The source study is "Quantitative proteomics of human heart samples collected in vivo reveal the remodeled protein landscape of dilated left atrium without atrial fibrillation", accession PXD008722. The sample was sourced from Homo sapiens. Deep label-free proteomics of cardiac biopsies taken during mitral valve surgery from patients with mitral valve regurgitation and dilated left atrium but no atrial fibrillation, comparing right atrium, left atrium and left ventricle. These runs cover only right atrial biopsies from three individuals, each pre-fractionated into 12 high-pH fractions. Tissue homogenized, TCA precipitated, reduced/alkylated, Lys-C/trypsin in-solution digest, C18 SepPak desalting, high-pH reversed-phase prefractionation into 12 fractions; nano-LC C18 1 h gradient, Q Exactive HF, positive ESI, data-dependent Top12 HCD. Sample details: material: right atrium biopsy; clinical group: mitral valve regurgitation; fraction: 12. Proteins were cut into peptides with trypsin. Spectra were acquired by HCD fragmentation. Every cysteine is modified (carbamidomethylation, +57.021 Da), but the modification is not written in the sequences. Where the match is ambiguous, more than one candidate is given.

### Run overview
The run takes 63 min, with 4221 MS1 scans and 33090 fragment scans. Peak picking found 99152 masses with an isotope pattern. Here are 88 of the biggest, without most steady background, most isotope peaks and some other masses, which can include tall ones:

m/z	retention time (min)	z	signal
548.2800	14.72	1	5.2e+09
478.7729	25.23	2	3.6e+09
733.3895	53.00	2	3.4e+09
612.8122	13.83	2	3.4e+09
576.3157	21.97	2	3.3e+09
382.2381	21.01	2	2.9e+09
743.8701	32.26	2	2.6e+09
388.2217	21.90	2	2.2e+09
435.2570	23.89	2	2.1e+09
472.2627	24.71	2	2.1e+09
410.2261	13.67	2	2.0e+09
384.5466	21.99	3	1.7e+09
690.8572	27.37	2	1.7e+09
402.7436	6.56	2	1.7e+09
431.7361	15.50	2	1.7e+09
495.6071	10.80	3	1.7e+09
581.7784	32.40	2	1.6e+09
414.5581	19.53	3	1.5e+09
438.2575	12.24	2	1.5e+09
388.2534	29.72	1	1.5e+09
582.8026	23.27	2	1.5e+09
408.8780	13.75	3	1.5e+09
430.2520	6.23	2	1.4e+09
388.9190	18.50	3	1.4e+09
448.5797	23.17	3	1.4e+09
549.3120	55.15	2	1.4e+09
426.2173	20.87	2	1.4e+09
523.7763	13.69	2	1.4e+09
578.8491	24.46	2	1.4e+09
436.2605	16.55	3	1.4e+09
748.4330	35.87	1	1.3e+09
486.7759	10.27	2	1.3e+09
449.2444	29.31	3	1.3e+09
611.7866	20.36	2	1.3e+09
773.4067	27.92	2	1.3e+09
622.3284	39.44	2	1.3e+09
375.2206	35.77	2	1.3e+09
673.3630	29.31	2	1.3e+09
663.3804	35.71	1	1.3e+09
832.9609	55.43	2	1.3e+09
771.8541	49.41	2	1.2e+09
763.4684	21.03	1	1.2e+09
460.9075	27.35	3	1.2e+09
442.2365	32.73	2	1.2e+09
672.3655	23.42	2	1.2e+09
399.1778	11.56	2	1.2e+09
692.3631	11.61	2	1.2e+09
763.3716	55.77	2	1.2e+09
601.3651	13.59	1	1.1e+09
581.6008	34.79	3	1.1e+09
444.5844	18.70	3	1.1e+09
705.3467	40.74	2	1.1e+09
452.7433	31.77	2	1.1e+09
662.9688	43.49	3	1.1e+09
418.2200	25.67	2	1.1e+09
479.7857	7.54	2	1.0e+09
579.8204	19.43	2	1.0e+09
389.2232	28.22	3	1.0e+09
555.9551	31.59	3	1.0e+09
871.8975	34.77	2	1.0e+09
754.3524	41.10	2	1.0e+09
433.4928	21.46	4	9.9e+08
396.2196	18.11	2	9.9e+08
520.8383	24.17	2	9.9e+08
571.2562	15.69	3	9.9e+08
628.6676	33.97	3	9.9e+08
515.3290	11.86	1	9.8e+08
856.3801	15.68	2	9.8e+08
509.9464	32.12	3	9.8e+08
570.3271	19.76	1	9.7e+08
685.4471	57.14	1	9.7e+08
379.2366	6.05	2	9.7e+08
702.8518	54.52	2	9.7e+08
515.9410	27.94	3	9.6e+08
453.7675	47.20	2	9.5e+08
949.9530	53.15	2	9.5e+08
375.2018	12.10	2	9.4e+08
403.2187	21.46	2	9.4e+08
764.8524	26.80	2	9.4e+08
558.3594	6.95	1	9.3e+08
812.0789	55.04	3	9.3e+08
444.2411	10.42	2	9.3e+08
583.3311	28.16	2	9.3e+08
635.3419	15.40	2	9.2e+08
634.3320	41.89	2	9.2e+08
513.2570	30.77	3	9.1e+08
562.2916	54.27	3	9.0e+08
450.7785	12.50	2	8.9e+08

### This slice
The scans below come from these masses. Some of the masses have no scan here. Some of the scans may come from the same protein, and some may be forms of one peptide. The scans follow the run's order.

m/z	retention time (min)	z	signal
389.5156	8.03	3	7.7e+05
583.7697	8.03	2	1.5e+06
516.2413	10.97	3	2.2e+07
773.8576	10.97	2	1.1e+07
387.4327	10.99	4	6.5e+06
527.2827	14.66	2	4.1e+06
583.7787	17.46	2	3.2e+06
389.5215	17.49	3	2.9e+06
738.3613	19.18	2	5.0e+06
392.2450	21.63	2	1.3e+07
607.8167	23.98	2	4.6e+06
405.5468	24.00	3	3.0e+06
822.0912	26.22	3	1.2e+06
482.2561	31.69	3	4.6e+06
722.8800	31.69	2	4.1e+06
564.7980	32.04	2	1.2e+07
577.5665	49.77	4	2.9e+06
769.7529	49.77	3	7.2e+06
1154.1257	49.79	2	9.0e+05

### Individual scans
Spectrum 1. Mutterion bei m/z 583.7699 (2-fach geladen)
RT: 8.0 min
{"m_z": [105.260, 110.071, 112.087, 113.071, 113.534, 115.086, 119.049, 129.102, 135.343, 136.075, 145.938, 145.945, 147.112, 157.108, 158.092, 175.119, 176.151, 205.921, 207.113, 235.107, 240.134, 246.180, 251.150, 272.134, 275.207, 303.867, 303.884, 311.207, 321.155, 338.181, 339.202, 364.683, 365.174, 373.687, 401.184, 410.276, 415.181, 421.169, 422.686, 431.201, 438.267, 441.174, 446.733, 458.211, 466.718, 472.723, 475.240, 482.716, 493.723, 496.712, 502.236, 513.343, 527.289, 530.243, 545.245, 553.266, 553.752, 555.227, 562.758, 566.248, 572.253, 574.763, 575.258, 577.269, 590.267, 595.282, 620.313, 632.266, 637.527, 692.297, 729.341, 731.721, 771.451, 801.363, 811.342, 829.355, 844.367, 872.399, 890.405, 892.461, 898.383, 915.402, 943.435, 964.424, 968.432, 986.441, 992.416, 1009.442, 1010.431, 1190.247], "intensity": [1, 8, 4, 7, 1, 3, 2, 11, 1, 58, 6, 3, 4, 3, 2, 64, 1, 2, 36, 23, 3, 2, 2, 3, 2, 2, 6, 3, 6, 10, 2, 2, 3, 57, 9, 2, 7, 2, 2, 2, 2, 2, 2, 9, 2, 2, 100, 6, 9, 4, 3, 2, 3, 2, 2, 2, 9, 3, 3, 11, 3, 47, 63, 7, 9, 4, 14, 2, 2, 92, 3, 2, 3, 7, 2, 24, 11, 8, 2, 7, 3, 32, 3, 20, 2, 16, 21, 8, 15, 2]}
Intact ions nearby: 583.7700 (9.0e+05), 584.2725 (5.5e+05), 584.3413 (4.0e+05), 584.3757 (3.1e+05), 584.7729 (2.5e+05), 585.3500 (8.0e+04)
Best candidate: YAADRN(+0.98)HYR [0.99]
Source protein: Y-box-binding protein 1 (YBX1, P67809)
Interpreted peaks: 110.071 = H immonium, 112.087 = R-NH3 immonium, 136.075 = Y immonium, 157.108 = y(1)-H2O+, 158.092 = y(1)-NH3+, 175.119 = y(1)+, 207.113 = a(2)+, 235.107 = b(2)+, 272.134 = DR internal, 321.155 = y(2)-NH3+, 338.181 = y(2)+, 365.174 = y(5)-NH3++, 373.687 = y(5)++, 415.181 = b(7)++, 421.169 = b(4)+, 422.686 = y(6)-NH3++, 431.201 = y(6)++, 458.211 = y(3)-NH3+, 466.718 = y(7)++, 475.240 = y(3)+, 493.723 = y(8)-NH3++, 496.712 = b(8)++, 502.236 = y(8)++, 572.253 = y(4)-H2O+, 574.763 = prec-H2O++, 575.258 = prec-NH3++, 577.269 = b(5)+, 590.267 = y(4)+, 692.297 = b(6)+, 729.341 = y(5)-NH3+, 801.363 = a(7)+, 811.342 = b(7)-H2O+, 829.355 = b(7)+, 844.367 = y(6)-NH3+, 915.402 = y(7)-NH3+, 964.424 = a(8)+, 986.441 = y(8)-NH3+, 992.416 = b(8)+

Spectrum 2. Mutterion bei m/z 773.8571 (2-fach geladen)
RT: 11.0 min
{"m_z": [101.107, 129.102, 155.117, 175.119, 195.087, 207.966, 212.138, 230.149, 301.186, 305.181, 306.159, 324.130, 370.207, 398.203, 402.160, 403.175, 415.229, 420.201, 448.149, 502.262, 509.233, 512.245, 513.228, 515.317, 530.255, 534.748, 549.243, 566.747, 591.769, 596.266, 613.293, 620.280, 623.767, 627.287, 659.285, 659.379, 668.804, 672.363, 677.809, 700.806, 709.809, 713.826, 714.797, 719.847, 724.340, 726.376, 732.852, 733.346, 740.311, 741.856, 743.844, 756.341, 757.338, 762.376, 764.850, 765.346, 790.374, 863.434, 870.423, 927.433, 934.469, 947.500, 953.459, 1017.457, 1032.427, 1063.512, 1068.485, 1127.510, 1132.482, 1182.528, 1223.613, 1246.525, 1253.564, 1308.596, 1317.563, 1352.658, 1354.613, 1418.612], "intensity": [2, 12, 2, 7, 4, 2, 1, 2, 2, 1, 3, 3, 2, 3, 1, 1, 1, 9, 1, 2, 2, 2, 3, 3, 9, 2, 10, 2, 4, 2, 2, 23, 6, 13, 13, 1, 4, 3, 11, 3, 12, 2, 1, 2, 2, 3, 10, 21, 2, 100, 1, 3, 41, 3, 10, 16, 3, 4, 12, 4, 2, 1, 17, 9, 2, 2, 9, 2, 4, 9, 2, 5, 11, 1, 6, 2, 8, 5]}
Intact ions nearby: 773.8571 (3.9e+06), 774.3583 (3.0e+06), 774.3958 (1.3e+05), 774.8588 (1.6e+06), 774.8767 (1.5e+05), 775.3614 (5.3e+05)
Best candidate: KTANDM(+15.99)IHAENMR [0.99]
Source protein: Moesin (MSN, P26038)
Interpreted peaks: 101.107 = a(1)+, 175.119 = y(1)+, 212.138 = b(2)-H2O+, 230.149 = b(2)+, 301.186 = b(3)+, 306.159 = y(2)+, 398.203 = b(4)-NH3+, 402.160 = TAND internal, 403.175 = y(3)-NH3+, 415.229 = b(4)+, 420.201 = y(3)+, 448.149 = ANDM(+15.99) internal, 502.262 = a(5)+, 509.233 = y(8)++, 512.245 = b(5)-H2O+, 513.228 = b(5)-NH3+, 530.255 = b(5)+, 534.748 = y(9)-CH4SO++, 549.243 = y(4)+, 566.747 = y(9)++, 591.769 = y(10)-CH4SO++, 613.293 = b(6)-CH4SO+, 620.280 = y(5)+, 623.767 = y(10)++, 627.287 = y(11)-CH4SO++, 659.285 = y(11)++, 677.809 = y(12)-CH4SO++, 700.806 = y(12)-H2O++, 709.809 = y(12)++, 726.376 = b(7)-CH4SO+, 740.311 = y(6)-NH3+, 741.856 = prec-CH4SO++, 757.338 = y(6)+, 762.376 = a(7)+, 764.850 = prec-H2O++, 765.346 = prec-NH3++, 790.374 = b(7)+, 863.434 = b(8)-CH4SO+, 870.423 = y(7)+, 927.433 = b(8)+, 934.469 = b(9)-CH4SO+, 953.459 = y(8)-CH4SO+, 1017.457 = y(8)+, 1063.512 = b(10)-CH4SO+, 1068.485 = y(9)-CH4SO+, 1127.510 = b(10)+, 1132.482 = y(9)+, 1182.528 = y(10)-CH4SO+, 1246.525 = y(10)+, 1253.564 = y(11)-CH4SO+, 1308.596 = b(12)-CH4SO+, 1317.563 = y(11)+, 1354.613 = y(12)-CH4SO+, 1418.612 = y(12)+

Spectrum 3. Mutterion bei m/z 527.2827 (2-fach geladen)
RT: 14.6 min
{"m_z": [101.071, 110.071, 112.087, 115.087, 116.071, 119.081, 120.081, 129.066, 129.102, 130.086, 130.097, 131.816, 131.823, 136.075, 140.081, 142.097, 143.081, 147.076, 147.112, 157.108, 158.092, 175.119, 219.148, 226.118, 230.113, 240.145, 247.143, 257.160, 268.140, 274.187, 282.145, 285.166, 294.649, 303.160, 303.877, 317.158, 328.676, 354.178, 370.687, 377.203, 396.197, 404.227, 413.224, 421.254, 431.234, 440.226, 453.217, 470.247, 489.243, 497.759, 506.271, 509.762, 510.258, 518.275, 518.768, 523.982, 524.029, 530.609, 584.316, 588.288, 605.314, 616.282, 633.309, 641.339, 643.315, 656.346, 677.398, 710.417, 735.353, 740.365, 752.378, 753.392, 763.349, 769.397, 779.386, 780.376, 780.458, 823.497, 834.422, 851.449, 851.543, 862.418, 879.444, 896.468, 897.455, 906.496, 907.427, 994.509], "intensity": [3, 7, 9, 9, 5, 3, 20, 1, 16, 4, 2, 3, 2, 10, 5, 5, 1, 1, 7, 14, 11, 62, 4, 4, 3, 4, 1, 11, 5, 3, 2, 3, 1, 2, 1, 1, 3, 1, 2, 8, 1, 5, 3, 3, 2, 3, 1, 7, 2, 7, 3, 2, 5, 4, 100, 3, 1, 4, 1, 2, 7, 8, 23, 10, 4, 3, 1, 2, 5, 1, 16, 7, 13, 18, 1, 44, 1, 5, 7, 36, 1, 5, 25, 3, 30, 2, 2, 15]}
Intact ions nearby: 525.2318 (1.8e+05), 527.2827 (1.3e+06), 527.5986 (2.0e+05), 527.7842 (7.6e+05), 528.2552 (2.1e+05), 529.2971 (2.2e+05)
Best candidate: RQQGYFVR [0.99]
Source protein: Perilipin-5 (PLIN5, Q00G26)
Interpreted peaks: 101.071 = Q immonium, 112.087 = R-NH3 immonium, 120.081 = F immonium, 136.075 = Y immonium, 157.108 = y(1)-H2O+, 158.092 = y(1)-NH3+, 175.119 = y(1)+, 219.148 = FV-CO internal, 247.143 = FV internal, 257.160 = y(2)-NH3+, 268.140 = b(2)-NH3+, 274.187 = y(2)+, 285.166 = b(2)+, 317.158 = b(5)++, 396.197 = b(3)-NH3+, 404.227 = y(3)-NH3+, 413.224 = b(3)+, 421.254 = y(3)+, 440.226 = b(7)++, 453.217 = b(4)-NH3+, 470.247 = b(4)+, 518.275 = prec-H2O++, 518.768 = prec-NH3++, 584.316 = y(4)+, 605.314 = a(5)+, 616.282 = b(5)-NH3+, 633.309 = b(5)+, 641.339 = y(5)+, 752.378 = a(6)+, 763.349 = b(6)-NH3+, 769.397 = y(6)+, 780.376 = b(6)+, 851.449 = a(7)+, 862.418 = b(7)-NH3+, 879.444 = b(7)+, 897.455 = y(7)+

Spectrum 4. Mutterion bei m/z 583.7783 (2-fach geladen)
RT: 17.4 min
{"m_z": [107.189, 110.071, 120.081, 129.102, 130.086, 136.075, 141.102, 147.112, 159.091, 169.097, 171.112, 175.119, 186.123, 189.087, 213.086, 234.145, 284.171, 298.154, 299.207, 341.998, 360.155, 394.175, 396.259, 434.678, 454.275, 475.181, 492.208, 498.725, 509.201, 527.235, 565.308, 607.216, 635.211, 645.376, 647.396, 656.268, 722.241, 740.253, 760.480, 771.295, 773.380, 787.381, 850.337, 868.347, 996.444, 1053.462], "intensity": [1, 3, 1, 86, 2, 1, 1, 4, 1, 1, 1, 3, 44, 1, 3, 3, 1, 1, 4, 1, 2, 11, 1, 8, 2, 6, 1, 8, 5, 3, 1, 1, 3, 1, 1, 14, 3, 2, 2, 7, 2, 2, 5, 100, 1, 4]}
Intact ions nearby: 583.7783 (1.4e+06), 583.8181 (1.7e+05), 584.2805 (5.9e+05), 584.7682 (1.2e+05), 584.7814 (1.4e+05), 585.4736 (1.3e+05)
Best candidate: LGKPDFDCSK [0.99]
Source protein: FAD-linked sulfhydryl oxidase ALR (GFER, P55789)
Interpreted peaks: 120.081 = F immonium, 129.102 = y(1)-H2O+, 130.086 = y(1)-NH3+, 147.112 = y(1)+, 171.112 = b(2)+, 186.123 = GK internal, 213.086 = PD internal, 234.145 = y(2)+, 299.207 = b(3)+, 360.155 = PDF internal, 394.175 = y(3)+, 396.259 = b(4)+, 434.678 = y(7)++, 475.181 = PDFD internal, 498.725 = y(8)++, 509.201 = y(4)+, 527.235 = y(9)++, 635.211 = PDFDC internal, 656.268 = y(5)+, 722.241 = PDFDCS internal, 771.295 = y(6)+, 773.380 = b(7)+, 850.337 = y(7)-H2O+, 868.347 = y(7)+, 996.444 = y(8)+, 1053.462 = y(9)+

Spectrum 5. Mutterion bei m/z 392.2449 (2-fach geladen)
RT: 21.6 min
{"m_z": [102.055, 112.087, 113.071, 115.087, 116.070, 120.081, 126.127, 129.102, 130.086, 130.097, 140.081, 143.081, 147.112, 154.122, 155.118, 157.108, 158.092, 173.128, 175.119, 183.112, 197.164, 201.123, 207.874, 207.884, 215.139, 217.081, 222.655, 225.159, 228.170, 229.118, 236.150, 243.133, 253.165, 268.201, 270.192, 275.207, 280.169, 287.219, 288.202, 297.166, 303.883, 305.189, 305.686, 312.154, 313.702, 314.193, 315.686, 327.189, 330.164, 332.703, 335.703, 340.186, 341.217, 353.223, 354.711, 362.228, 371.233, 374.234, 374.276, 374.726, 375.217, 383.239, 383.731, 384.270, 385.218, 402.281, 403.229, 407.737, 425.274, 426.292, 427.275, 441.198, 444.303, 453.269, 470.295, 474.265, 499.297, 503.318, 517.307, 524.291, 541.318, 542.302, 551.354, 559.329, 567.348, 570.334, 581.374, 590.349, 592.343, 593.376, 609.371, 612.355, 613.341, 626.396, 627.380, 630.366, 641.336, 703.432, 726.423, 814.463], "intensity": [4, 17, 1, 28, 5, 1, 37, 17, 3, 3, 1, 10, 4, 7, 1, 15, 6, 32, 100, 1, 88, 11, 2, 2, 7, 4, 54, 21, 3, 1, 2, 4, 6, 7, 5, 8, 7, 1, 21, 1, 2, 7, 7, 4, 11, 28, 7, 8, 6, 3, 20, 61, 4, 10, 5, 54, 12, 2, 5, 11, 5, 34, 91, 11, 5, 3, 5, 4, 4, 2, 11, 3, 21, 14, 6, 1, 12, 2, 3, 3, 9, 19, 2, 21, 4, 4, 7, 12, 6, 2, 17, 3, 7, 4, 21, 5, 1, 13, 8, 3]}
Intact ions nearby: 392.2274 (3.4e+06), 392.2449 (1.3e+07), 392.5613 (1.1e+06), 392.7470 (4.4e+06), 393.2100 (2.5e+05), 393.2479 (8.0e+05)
Best candidate: unidentified

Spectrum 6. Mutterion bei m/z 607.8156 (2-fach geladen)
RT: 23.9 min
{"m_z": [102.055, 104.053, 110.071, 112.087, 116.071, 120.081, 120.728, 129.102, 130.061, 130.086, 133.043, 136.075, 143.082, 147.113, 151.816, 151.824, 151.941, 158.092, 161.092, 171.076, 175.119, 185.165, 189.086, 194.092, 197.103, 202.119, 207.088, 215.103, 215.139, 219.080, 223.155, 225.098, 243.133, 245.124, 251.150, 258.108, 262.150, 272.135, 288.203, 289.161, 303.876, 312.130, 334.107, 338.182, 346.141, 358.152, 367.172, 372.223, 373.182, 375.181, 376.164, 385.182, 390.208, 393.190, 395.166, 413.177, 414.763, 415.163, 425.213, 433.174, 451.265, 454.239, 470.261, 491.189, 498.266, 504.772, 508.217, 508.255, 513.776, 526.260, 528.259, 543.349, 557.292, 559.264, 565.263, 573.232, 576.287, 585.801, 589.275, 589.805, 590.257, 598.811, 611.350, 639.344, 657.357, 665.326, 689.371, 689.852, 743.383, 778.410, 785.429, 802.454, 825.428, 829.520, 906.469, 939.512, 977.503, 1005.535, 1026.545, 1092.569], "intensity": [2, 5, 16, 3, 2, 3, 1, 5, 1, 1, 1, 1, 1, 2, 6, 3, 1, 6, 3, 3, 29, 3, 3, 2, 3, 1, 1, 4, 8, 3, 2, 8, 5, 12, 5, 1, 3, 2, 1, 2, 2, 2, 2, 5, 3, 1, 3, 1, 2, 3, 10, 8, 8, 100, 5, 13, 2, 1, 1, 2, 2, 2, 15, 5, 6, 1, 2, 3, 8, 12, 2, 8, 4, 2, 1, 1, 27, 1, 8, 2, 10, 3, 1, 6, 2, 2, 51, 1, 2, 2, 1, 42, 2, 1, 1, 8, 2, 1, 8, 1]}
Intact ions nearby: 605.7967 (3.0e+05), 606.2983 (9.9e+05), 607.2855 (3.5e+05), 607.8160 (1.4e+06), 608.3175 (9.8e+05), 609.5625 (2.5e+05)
Best candidate: TSSHLLWTNR [0.99]
Source protein: Protein phosphatase 1 regulatory subunit 12B (PPP1R12B, O60237)
Interpreted peaks: 110.071 = H immonium, 112.087 = R-NH3 immonium, 158.092 = y(1)-NH3+, 161.092 = a(2)+, 171.076 = b(2)-H2O+, 175.119 = y(1)+, 189.086 = b(2)+, 197.103 = SH-CO internal, 207.088 = SH-H2O internal, 223.155 = HL-CO internal, 225.098 = SH internal, 251.150 = HL internal, 258.108 = b(3)-H2O+, 272.135 = y(2)-NH3+, 289.161 = y(2)+, 312.130 = SSH internal, 338.182 = SHL internal, 373.182 = y(3)-NH3+, 385.182 = a(4)+, 390.208 = y(3)+, 395.166 = b(4)-H2O+, 413.177 = b(4)+, 425.213 = SSHL internal, 451.265 = SHLL internal, 470.261 = y(7)++, 498.266 = a(5)+, 504.772 = y(8)-H2O++, 508.255 = b(5)-H2O+, 513.776 = y(8)++, 526.260 = b(5)+, 557.292 = y(9)++, 559.264 = y(4)-NH3+, 576.287 = y(4)+, 598.811 = prec-H2O++, 611.350 = a(6)+, 639.344 = b(6)+, 689.371 = y(5)+, 785.429 = y(6)-NH3+, 802.454 = y(6)+, 825.428 = b(7)+, 939.512 = y(7)+, 1026.545 = y(8)+

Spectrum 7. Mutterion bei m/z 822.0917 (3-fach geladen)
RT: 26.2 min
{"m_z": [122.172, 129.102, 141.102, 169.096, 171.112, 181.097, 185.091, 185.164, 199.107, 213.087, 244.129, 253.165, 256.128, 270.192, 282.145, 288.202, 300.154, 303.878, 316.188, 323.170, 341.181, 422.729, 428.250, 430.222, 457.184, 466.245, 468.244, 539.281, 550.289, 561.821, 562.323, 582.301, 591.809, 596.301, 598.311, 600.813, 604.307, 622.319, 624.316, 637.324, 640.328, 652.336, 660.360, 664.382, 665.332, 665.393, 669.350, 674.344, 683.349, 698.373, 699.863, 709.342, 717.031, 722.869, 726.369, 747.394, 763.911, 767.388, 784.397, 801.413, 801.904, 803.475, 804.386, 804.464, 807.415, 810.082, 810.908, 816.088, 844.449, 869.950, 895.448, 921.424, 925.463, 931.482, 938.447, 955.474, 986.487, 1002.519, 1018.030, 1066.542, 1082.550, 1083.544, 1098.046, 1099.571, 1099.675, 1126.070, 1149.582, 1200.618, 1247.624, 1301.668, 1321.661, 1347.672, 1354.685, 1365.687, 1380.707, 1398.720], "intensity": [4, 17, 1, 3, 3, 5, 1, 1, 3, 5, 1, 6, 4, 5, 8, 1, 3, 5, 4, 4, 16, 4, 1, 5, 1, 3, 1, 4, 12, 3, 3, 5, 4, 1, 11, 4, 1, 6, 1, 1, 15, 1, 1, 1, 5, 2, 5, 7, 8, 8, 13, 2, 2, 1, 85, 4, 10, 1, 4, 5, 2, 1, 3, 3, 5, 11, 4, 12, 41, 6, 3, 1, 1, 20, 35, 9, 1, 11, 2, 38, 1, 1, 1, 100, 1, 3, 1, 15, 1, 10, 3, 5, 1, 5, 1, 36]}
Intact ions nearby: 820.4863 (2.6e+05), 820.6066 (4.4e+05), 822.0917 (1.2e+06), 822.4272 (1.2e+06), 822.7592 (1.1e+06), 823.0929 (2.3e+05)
Best candidate: LRCPAQPDKPTTPASPSTSRPSL [0.99]
Source protein: Protein phosphatase 1 regulatory subunit 12B (PPP1R12B, O60237)
Interpreted peaks: 141.102 = PA-CO internal, 169.096 = PA internal, 171.112 = PT-CO internal, 181.097 = PT-H2O internal, 185.091 = SP internal, 199.107 = PT internal, 213.087 = PD internal, 244.129 = DK internal, 253.165 = b(2)-NH3+, 256.128 = PAS internal, 270.192 = b(2)+, 282.145 = PTT-H2O internal, 300.154 = PTT internal, 316.188 = y(3)+, 341.181 = PDK internal, 422.729 = y(8)++, 428.250 = KPTT internal, 430.222 = b(3)+, 457.184 = CPAQ internal, 466.245 = y(9)++, 468.244 = PTTPA internal, 539.281 = PDKPT internal, 550.289 = y(11)++, 582.301 = b(10)++, 591.809 = y(12)-H2O++, 598.311 = b(5)+, 600.813 = y(12)++, 624.316 = b(11)-NH3++, 640.328 = PDKPTT internal, 660.360 = y(6)+, 674.344 = b(12)-H2O++, 683.349 = b(12)++, 698.373 = a(6)+, 699.863 = y(14)++, 709.342 = b(6)-NH3+, 722.869 = b(13)-H2O++, 726.369 = b(6)+, 747.394 = y(7)+, 763.911 = y(15)++, 767.388 = b(14)++, 784.397 = y(22)+++, 801.904 = b(15)-H2O++, 810.908 = b(15)++, 816.088 = prec-H2O+++, 844.449 = y(8)+, 869.950 = y(17)++, 921.424 = b(8)-NH3+, 925.463 = y(18)-NH3++, 931.482 = y(9)+, 938.447 = b(8)+, 1002.519 = y(10)+, 1018.030 = y(20)++, 1066.542 = b(9)+, 1082.550 = y(11)-NH3+, 1083.544 = y(11)-NH3+ M+1, 1098.046 = y(21)++, 1099.571 = y(11)+, 1200.618 = y(12)+, 1247.624 = b(11)-NH3+, 1301.668 = y(13)+, 1347.672 = b(12)-H2O+, 1365.687 = b(12)+, 1380.707 = y(14)-H2O+, 1398.720 = y(14)+

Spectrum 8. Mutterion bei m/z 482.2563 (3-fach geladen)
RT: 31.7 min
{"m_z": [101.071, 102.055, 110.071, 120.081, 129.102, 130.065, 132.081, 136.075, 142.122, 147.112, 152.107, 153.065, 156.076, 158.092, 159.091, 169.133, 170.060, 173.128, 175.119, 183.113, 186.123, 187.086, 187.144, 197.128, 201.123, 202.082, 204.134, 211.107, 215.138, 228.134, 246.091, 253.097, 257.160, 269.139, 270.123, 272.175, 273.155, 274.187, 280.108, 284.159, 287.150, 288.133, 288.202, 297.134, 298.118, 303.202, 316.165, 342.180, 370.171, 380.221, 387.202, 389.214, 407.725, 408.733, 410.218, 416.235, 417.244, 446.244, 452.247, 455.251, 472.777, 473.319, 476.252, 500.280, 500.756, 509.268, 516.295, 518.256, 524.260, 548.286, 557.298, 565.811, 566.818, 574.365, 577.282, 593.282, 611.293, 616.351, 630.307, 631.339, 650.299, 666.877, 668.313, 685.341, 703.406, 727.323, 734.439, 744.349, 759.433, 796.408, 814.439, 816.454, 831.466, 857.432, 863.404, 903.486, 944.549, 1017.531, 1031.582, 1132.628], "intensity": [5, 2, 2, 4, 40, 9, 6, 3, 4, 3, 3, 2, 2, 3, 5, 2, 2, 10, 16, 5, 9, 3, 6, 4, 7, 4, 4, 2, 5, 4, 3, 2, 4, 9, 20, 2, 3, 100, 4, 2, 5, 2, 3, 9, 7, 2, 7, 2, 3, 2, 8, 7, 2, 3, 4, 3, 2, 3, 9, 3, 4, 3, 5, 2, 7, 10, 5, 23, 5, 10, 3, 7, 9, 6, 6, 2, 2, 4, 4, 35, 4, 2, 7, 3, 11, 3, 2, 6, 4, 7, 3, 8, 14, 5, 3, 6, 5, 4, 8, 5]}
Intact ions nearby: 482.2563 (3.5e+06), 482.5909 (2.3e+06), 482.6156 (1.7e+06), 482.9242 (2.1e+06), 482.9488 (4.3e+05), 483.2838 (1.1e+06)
Best candidate: QWLNSGKIEDVR [0.99]
Source protein: Protein phosphatase 1 regulatory subunit 12B (PPP1R12B, O60237)
Interpreted peaks: 101.071 = a(1)+, 102.055 = E immonium, 158.092 = y(1)-NH3+, 159.091 = W immonium, 175.119 = y(1)+, 186.123 = GK internal, 202.082 = NS internal, 228.134 = LN internal, 257.160 = y(2)-NH3+, 273.155 = SGK internal, 274.187 = y(2)+, 287.150 = a(2)+, 297.134 = b(2)-H2O+, 298.118 = b(2)-NH3+, 380.221 = y(6)++, 389.214 = y(3)+, 408.733 = y(7)++, 410.218 = b(3)-H2O+, 452.247 = y(8)++, 455.251 = b(8)-H2O++, 476.252 = prec-H2O+++, 500.756 = y(9)-NH3++, 509.268 = y(9)++, 518.256 = y(4)+, 524.260 = b(4)-H2O+, 557.298 = y(10)-NH3++, 565.811 = y(10)++, 577.282 = b(10)-H2O++, 611.293 = b(5)-H2O+, 631.339 = y(5)+, 668.313 = b(6)-H2O+, 759.433 = y(6)+, 796.408 = b(7)-H2O+, 816.454 = y(7)+, 903.486 = y(8)+, 1017.531 = y(9)+

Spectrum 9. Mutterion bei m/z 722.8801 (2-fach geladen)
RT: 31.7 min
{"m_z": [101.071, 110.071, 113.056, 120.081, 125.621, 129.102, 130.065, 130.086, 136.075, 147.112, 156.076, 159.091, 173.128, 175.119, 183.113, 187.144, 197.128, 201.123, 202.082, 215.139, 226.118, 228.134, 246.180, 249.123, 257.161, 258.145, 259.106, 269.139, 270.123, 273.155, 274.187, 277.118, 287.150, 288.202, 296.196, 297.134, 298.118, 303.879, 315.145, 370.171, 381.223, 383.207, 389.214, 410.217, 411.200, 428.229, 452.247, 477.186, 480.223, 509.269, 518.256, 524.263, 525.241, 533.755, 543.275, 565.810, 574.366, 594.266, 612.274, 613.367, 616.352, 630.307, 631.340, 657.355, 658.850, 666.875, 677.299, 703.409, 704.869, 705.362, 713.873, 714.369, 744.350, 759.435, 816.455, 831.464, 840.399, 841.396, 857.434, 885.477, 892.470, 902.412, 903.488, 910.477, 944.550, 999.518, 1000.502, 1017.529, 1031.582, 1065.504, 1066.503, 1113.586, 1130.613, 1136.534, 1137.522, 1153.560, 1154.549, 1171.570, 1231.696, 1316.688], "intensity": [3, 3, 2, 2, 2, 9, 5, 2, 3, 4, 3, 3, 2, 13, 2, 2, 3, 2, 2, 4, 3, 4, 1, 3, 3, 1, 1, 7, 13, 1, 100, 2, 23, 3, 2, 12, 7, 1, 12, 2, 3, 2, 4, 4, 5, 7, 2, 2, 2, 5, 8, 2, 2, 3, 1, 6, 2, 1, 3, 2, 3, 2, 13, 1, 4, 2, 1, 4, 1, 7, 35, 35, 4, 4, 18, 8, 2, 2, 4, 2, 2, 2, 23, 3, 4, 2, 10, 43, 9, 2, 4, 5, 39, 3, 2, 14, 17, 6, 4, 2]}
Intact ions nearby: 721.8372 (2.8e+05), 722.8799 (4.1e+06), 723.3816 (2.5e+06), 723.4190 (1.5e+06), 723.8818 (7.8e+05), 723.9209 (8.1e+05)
The same neutral mass as scan 8, at another charge and at about the same time. The peaks in common include scan 8's y(5)+, y(6)+, y(7)+, y(8)+, y(8)++, y(9)+, y(9)++ and y(10)++.
Best candidate: QWLNSGKIEDVR [0.99]
Source protein: Protein phosphatase 1 regulatory subunit 12B (PPP1R12B, O60237)
Interpreted peaks: 101.071 = a(1)+, 159.091 = W immonium, 175.119 = y(1)+, 202.082 = NS internal, 228.134 = LN internal, 257.161 = y(2)-NH3+, 273.155 = SGK internal, 274.187 = y(2)+, 287.150 = a(2)+, 297.134 = b(2)-H2O+, 298.118 = b(2)-NH3+, 315.145 = b(2)+, 389.214 = y(3)+, 410.217 = b(3)-H2O+, 411.200 = b(3)-NH3+, 428.229 = b(3)+, 452.247 = y(8)++, 509.269 = y(9)++, 518.256 = y(4)+, 524.263 = b(4)-H2O+, 525.241 = b(4)-NH3+, 565.810 = y(10)++, 612.274 = b(5)-NH3+, 631.340 = y(5)+, 658.850 = y(11)++, 713.873 = prec-H2O++, 714.369 = prec-NH3++, 759.435 = y(6)+, 816.455 = y(7)+, 885.477 = y(8)-H2O+, 903.488 = y(8)+, 910.477 = b(8)-NH3+, 999.518 = y(9)-H2O+, 1000.502 = y(9)-NH3+, 1017.529 = y(9)+, 1113.586 = y(10)-NH3+, 1130.613 = y(10)+, 1153.560 = b(10)-H2O+, 1154.549 = b(10)-NH3+, 1171.570 = b(10)+, 1316.688 = y(11)+

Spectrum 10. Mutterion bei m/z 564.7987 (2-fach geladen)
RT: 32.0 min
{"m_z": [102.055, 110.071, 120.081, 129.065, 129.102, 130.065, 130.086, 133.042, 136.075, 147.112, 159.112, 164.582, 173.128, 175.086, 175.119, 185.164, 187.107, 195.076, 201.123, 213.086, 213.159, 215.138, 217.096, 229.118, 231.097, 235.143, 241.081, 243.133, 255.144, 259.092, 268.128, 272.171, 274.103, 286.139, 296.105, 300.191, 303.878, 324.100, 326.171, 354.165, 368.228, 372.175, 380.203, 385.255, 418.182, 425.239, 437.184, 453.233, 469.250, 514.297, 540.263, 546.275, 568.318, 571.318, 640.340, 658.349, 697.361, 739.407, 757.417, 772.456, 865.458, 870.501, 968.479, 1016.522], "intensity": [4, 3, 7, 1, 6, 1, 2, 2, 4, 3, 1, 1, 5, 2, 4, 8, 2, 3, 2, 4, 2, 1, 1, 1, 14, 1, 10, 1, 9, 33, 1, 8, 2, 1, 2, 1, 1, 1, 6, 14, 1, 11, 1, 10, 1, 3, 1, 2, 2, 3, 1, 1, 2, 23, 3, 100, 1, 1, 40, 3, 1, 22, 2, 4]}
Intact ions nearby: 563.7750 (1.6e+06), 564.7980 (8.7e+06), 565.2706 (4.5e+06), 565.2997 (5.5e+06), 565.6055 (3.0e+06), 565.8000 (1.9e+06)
Best candidate: EELVSGELPR [0.99]
Source protein: Xin actin-binding repeat-containing protein 1 (XIRP1, Q702N8)
Interpreted peaks: 102.055 = a(1)+, 159.112 = VS-CO internal, 175.119 = y(1)+, 185.164 = LV-CO internal, 187.107 = VS internal, 213.159 = LV internal, 215.138 = EL-CO internal, 231.097 = a(2)+, 241.081 = b(2)-H2O+, 243.133 = EL internal, 255.144 = y(2)-NH3+, 259.092 = b(2)+, 272.171 = y(2)+, 274.103 = SGE internal, 300.191 = LVS internal, 354.165 = b(3)-H2O+, 368.228 = y(3)-NH3+, 372.175 = b(3)+, 385.255 = y(3)+, 453.233 = b(4)-H2O+, 514.297 = y(4)+, 540.263 = b(5)-H2O+, 571.318 = y(5)+, 640.340 = y(6)-H2O+, 658.349 = y(6)+, 739.407 = y(7)-H2O+, 757.417 = y(7)+, 870.501 = y(8)+

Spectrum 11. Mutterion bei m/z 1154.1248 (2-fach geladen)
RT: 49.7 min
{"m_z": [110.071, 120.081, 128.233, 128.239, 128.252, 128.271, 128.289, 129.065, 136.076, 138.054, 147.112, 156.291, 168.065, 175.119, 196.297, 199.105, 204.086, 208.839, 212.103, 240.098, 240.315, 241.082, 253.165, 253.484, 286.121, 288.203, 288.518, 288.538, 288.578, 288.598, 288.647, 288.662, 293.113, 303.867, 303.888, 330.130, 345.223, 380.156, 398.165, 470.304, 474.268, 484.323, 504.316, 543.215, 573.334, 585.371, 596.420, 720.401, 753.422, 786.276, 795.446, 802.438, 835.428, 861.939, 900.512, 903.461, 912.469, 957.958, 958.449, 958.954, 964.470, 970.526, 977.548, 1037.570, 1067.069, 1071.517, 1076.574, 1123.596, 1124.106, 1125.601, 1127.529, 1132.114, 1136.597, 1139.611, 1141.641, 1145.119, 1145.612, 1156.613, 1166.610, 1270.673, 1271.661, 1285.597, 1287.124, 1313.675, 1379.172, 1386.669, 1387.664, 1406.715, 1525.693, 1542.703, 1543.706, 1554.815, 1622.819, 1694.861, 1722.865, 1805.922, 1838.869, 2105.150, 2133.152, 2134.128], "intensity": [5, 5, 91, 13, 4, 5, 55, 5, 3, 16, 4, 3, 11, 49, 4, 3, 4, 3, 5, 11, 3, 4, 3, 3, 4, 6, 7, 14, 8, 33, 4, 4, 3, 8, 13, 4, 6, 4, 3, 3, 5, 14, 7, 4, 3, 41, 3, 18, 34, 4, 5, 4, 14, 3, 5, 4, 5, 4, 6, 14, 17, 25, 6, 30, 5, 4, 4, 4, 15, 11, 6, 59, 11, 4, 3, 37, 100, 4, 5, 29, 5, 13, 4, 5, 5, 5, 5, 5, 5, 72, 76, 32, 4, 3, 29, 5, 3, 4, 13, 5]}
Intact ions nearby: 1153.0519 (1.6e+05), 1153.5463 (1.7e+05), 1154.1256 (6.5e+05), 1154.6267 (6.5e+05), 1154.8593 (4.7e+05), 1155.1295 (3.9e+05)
Best candidate: LRVTGPEGALFEHSVETPLVR [0.90]
Source protein: Gamma-sarcoglycan (SGCG, Q13326)
Interpreted peaks: 110.071 = H immonium, 120.081 = F immonium, 175.119 = y(1)+, 253.165 = b(2)-NH3+, 470.304 = b(4)+, 484.323 = y(4)+, 585.371 = y(5)+, 753.422 = b(7)+, 861.939 = b(16)++, 900.512 = y(8)+, 903.461 = b(17)-H2O++, 912.469 = b(17)++, 977.548 = b(10)-NH3+, 1037.570 = y(9)+, 1067.069 = b(20)++, 1141.641 = b(11)+, 1145.119 = prec-H2O++, 1145.612 = prec-NH3++, 1166.610 = y(10)+, 1270.673 = b(12)+, 1313.675 = y(11)+, 1554.815 = y(14)+, 1722.865 = b(16)+, 1805.922 = b(17)-H2O+, 2133.152 = b(20)+

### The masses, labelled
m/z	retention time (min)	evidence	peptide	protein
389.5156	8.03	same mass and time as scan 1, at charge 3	YAADRN(+0.98)HYR	YBX1
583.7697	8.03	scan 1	YAADRN(+0.98)HYR	YBX1
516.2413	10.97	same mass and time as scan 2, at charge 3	KTANDM(+15.99)IHAENMR	MSN
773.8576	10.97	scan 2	KTANDM(+15.99)IHAENMR	MSN
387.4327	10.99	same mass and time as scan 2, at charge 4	KTANDM(+15.99)IHAENMR	MSN
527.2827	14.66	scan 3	RQQGYFVR	PLIN5
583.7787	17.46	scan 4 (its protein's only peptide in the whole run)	LGKPDFDCSK	GFER (rests on one peptide)
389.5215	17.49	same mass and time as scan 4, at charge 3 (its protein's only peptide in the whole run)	LGKPDFDCSK	GFER (rests on one peptide)
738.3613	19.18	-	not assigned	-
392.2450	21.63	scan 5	not assigned	-
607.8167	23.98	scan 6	TSSHLLWTNR	PPP1R12B
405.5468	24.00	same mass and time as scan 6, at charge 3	TSSHLLWTNR	PPP1R12B
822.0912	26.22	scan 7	LRCPAQPDKPTTPASPSTSRPSL	PPP1R12B
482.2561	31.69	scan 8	QWLNSGKIEDVR	PPP1R12B
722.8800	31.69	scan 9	QWLNSGKIEDVR	PPP1R12B
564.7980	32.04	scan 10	EELVSGELPR	XIRP1
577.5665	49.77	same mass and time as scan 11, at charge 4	LRVTGPEGALFEHSVETPLVR	SGCG
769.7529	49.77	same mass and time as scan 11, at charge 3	LRVTGPEGALFEHSVETPLVR	SGCG
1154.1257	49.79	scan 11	LRVTGPEGALFEHSVETPLVR	SGCG

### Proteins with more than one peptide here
- Scans 6, 7, 8 and 9: 3 peptides of Protein phosphatase 1 regulatory subunit 12B (PPP1R12B, O60237). These scans cover residues 201-212, 721-743 and 745-754 of its 982 residues.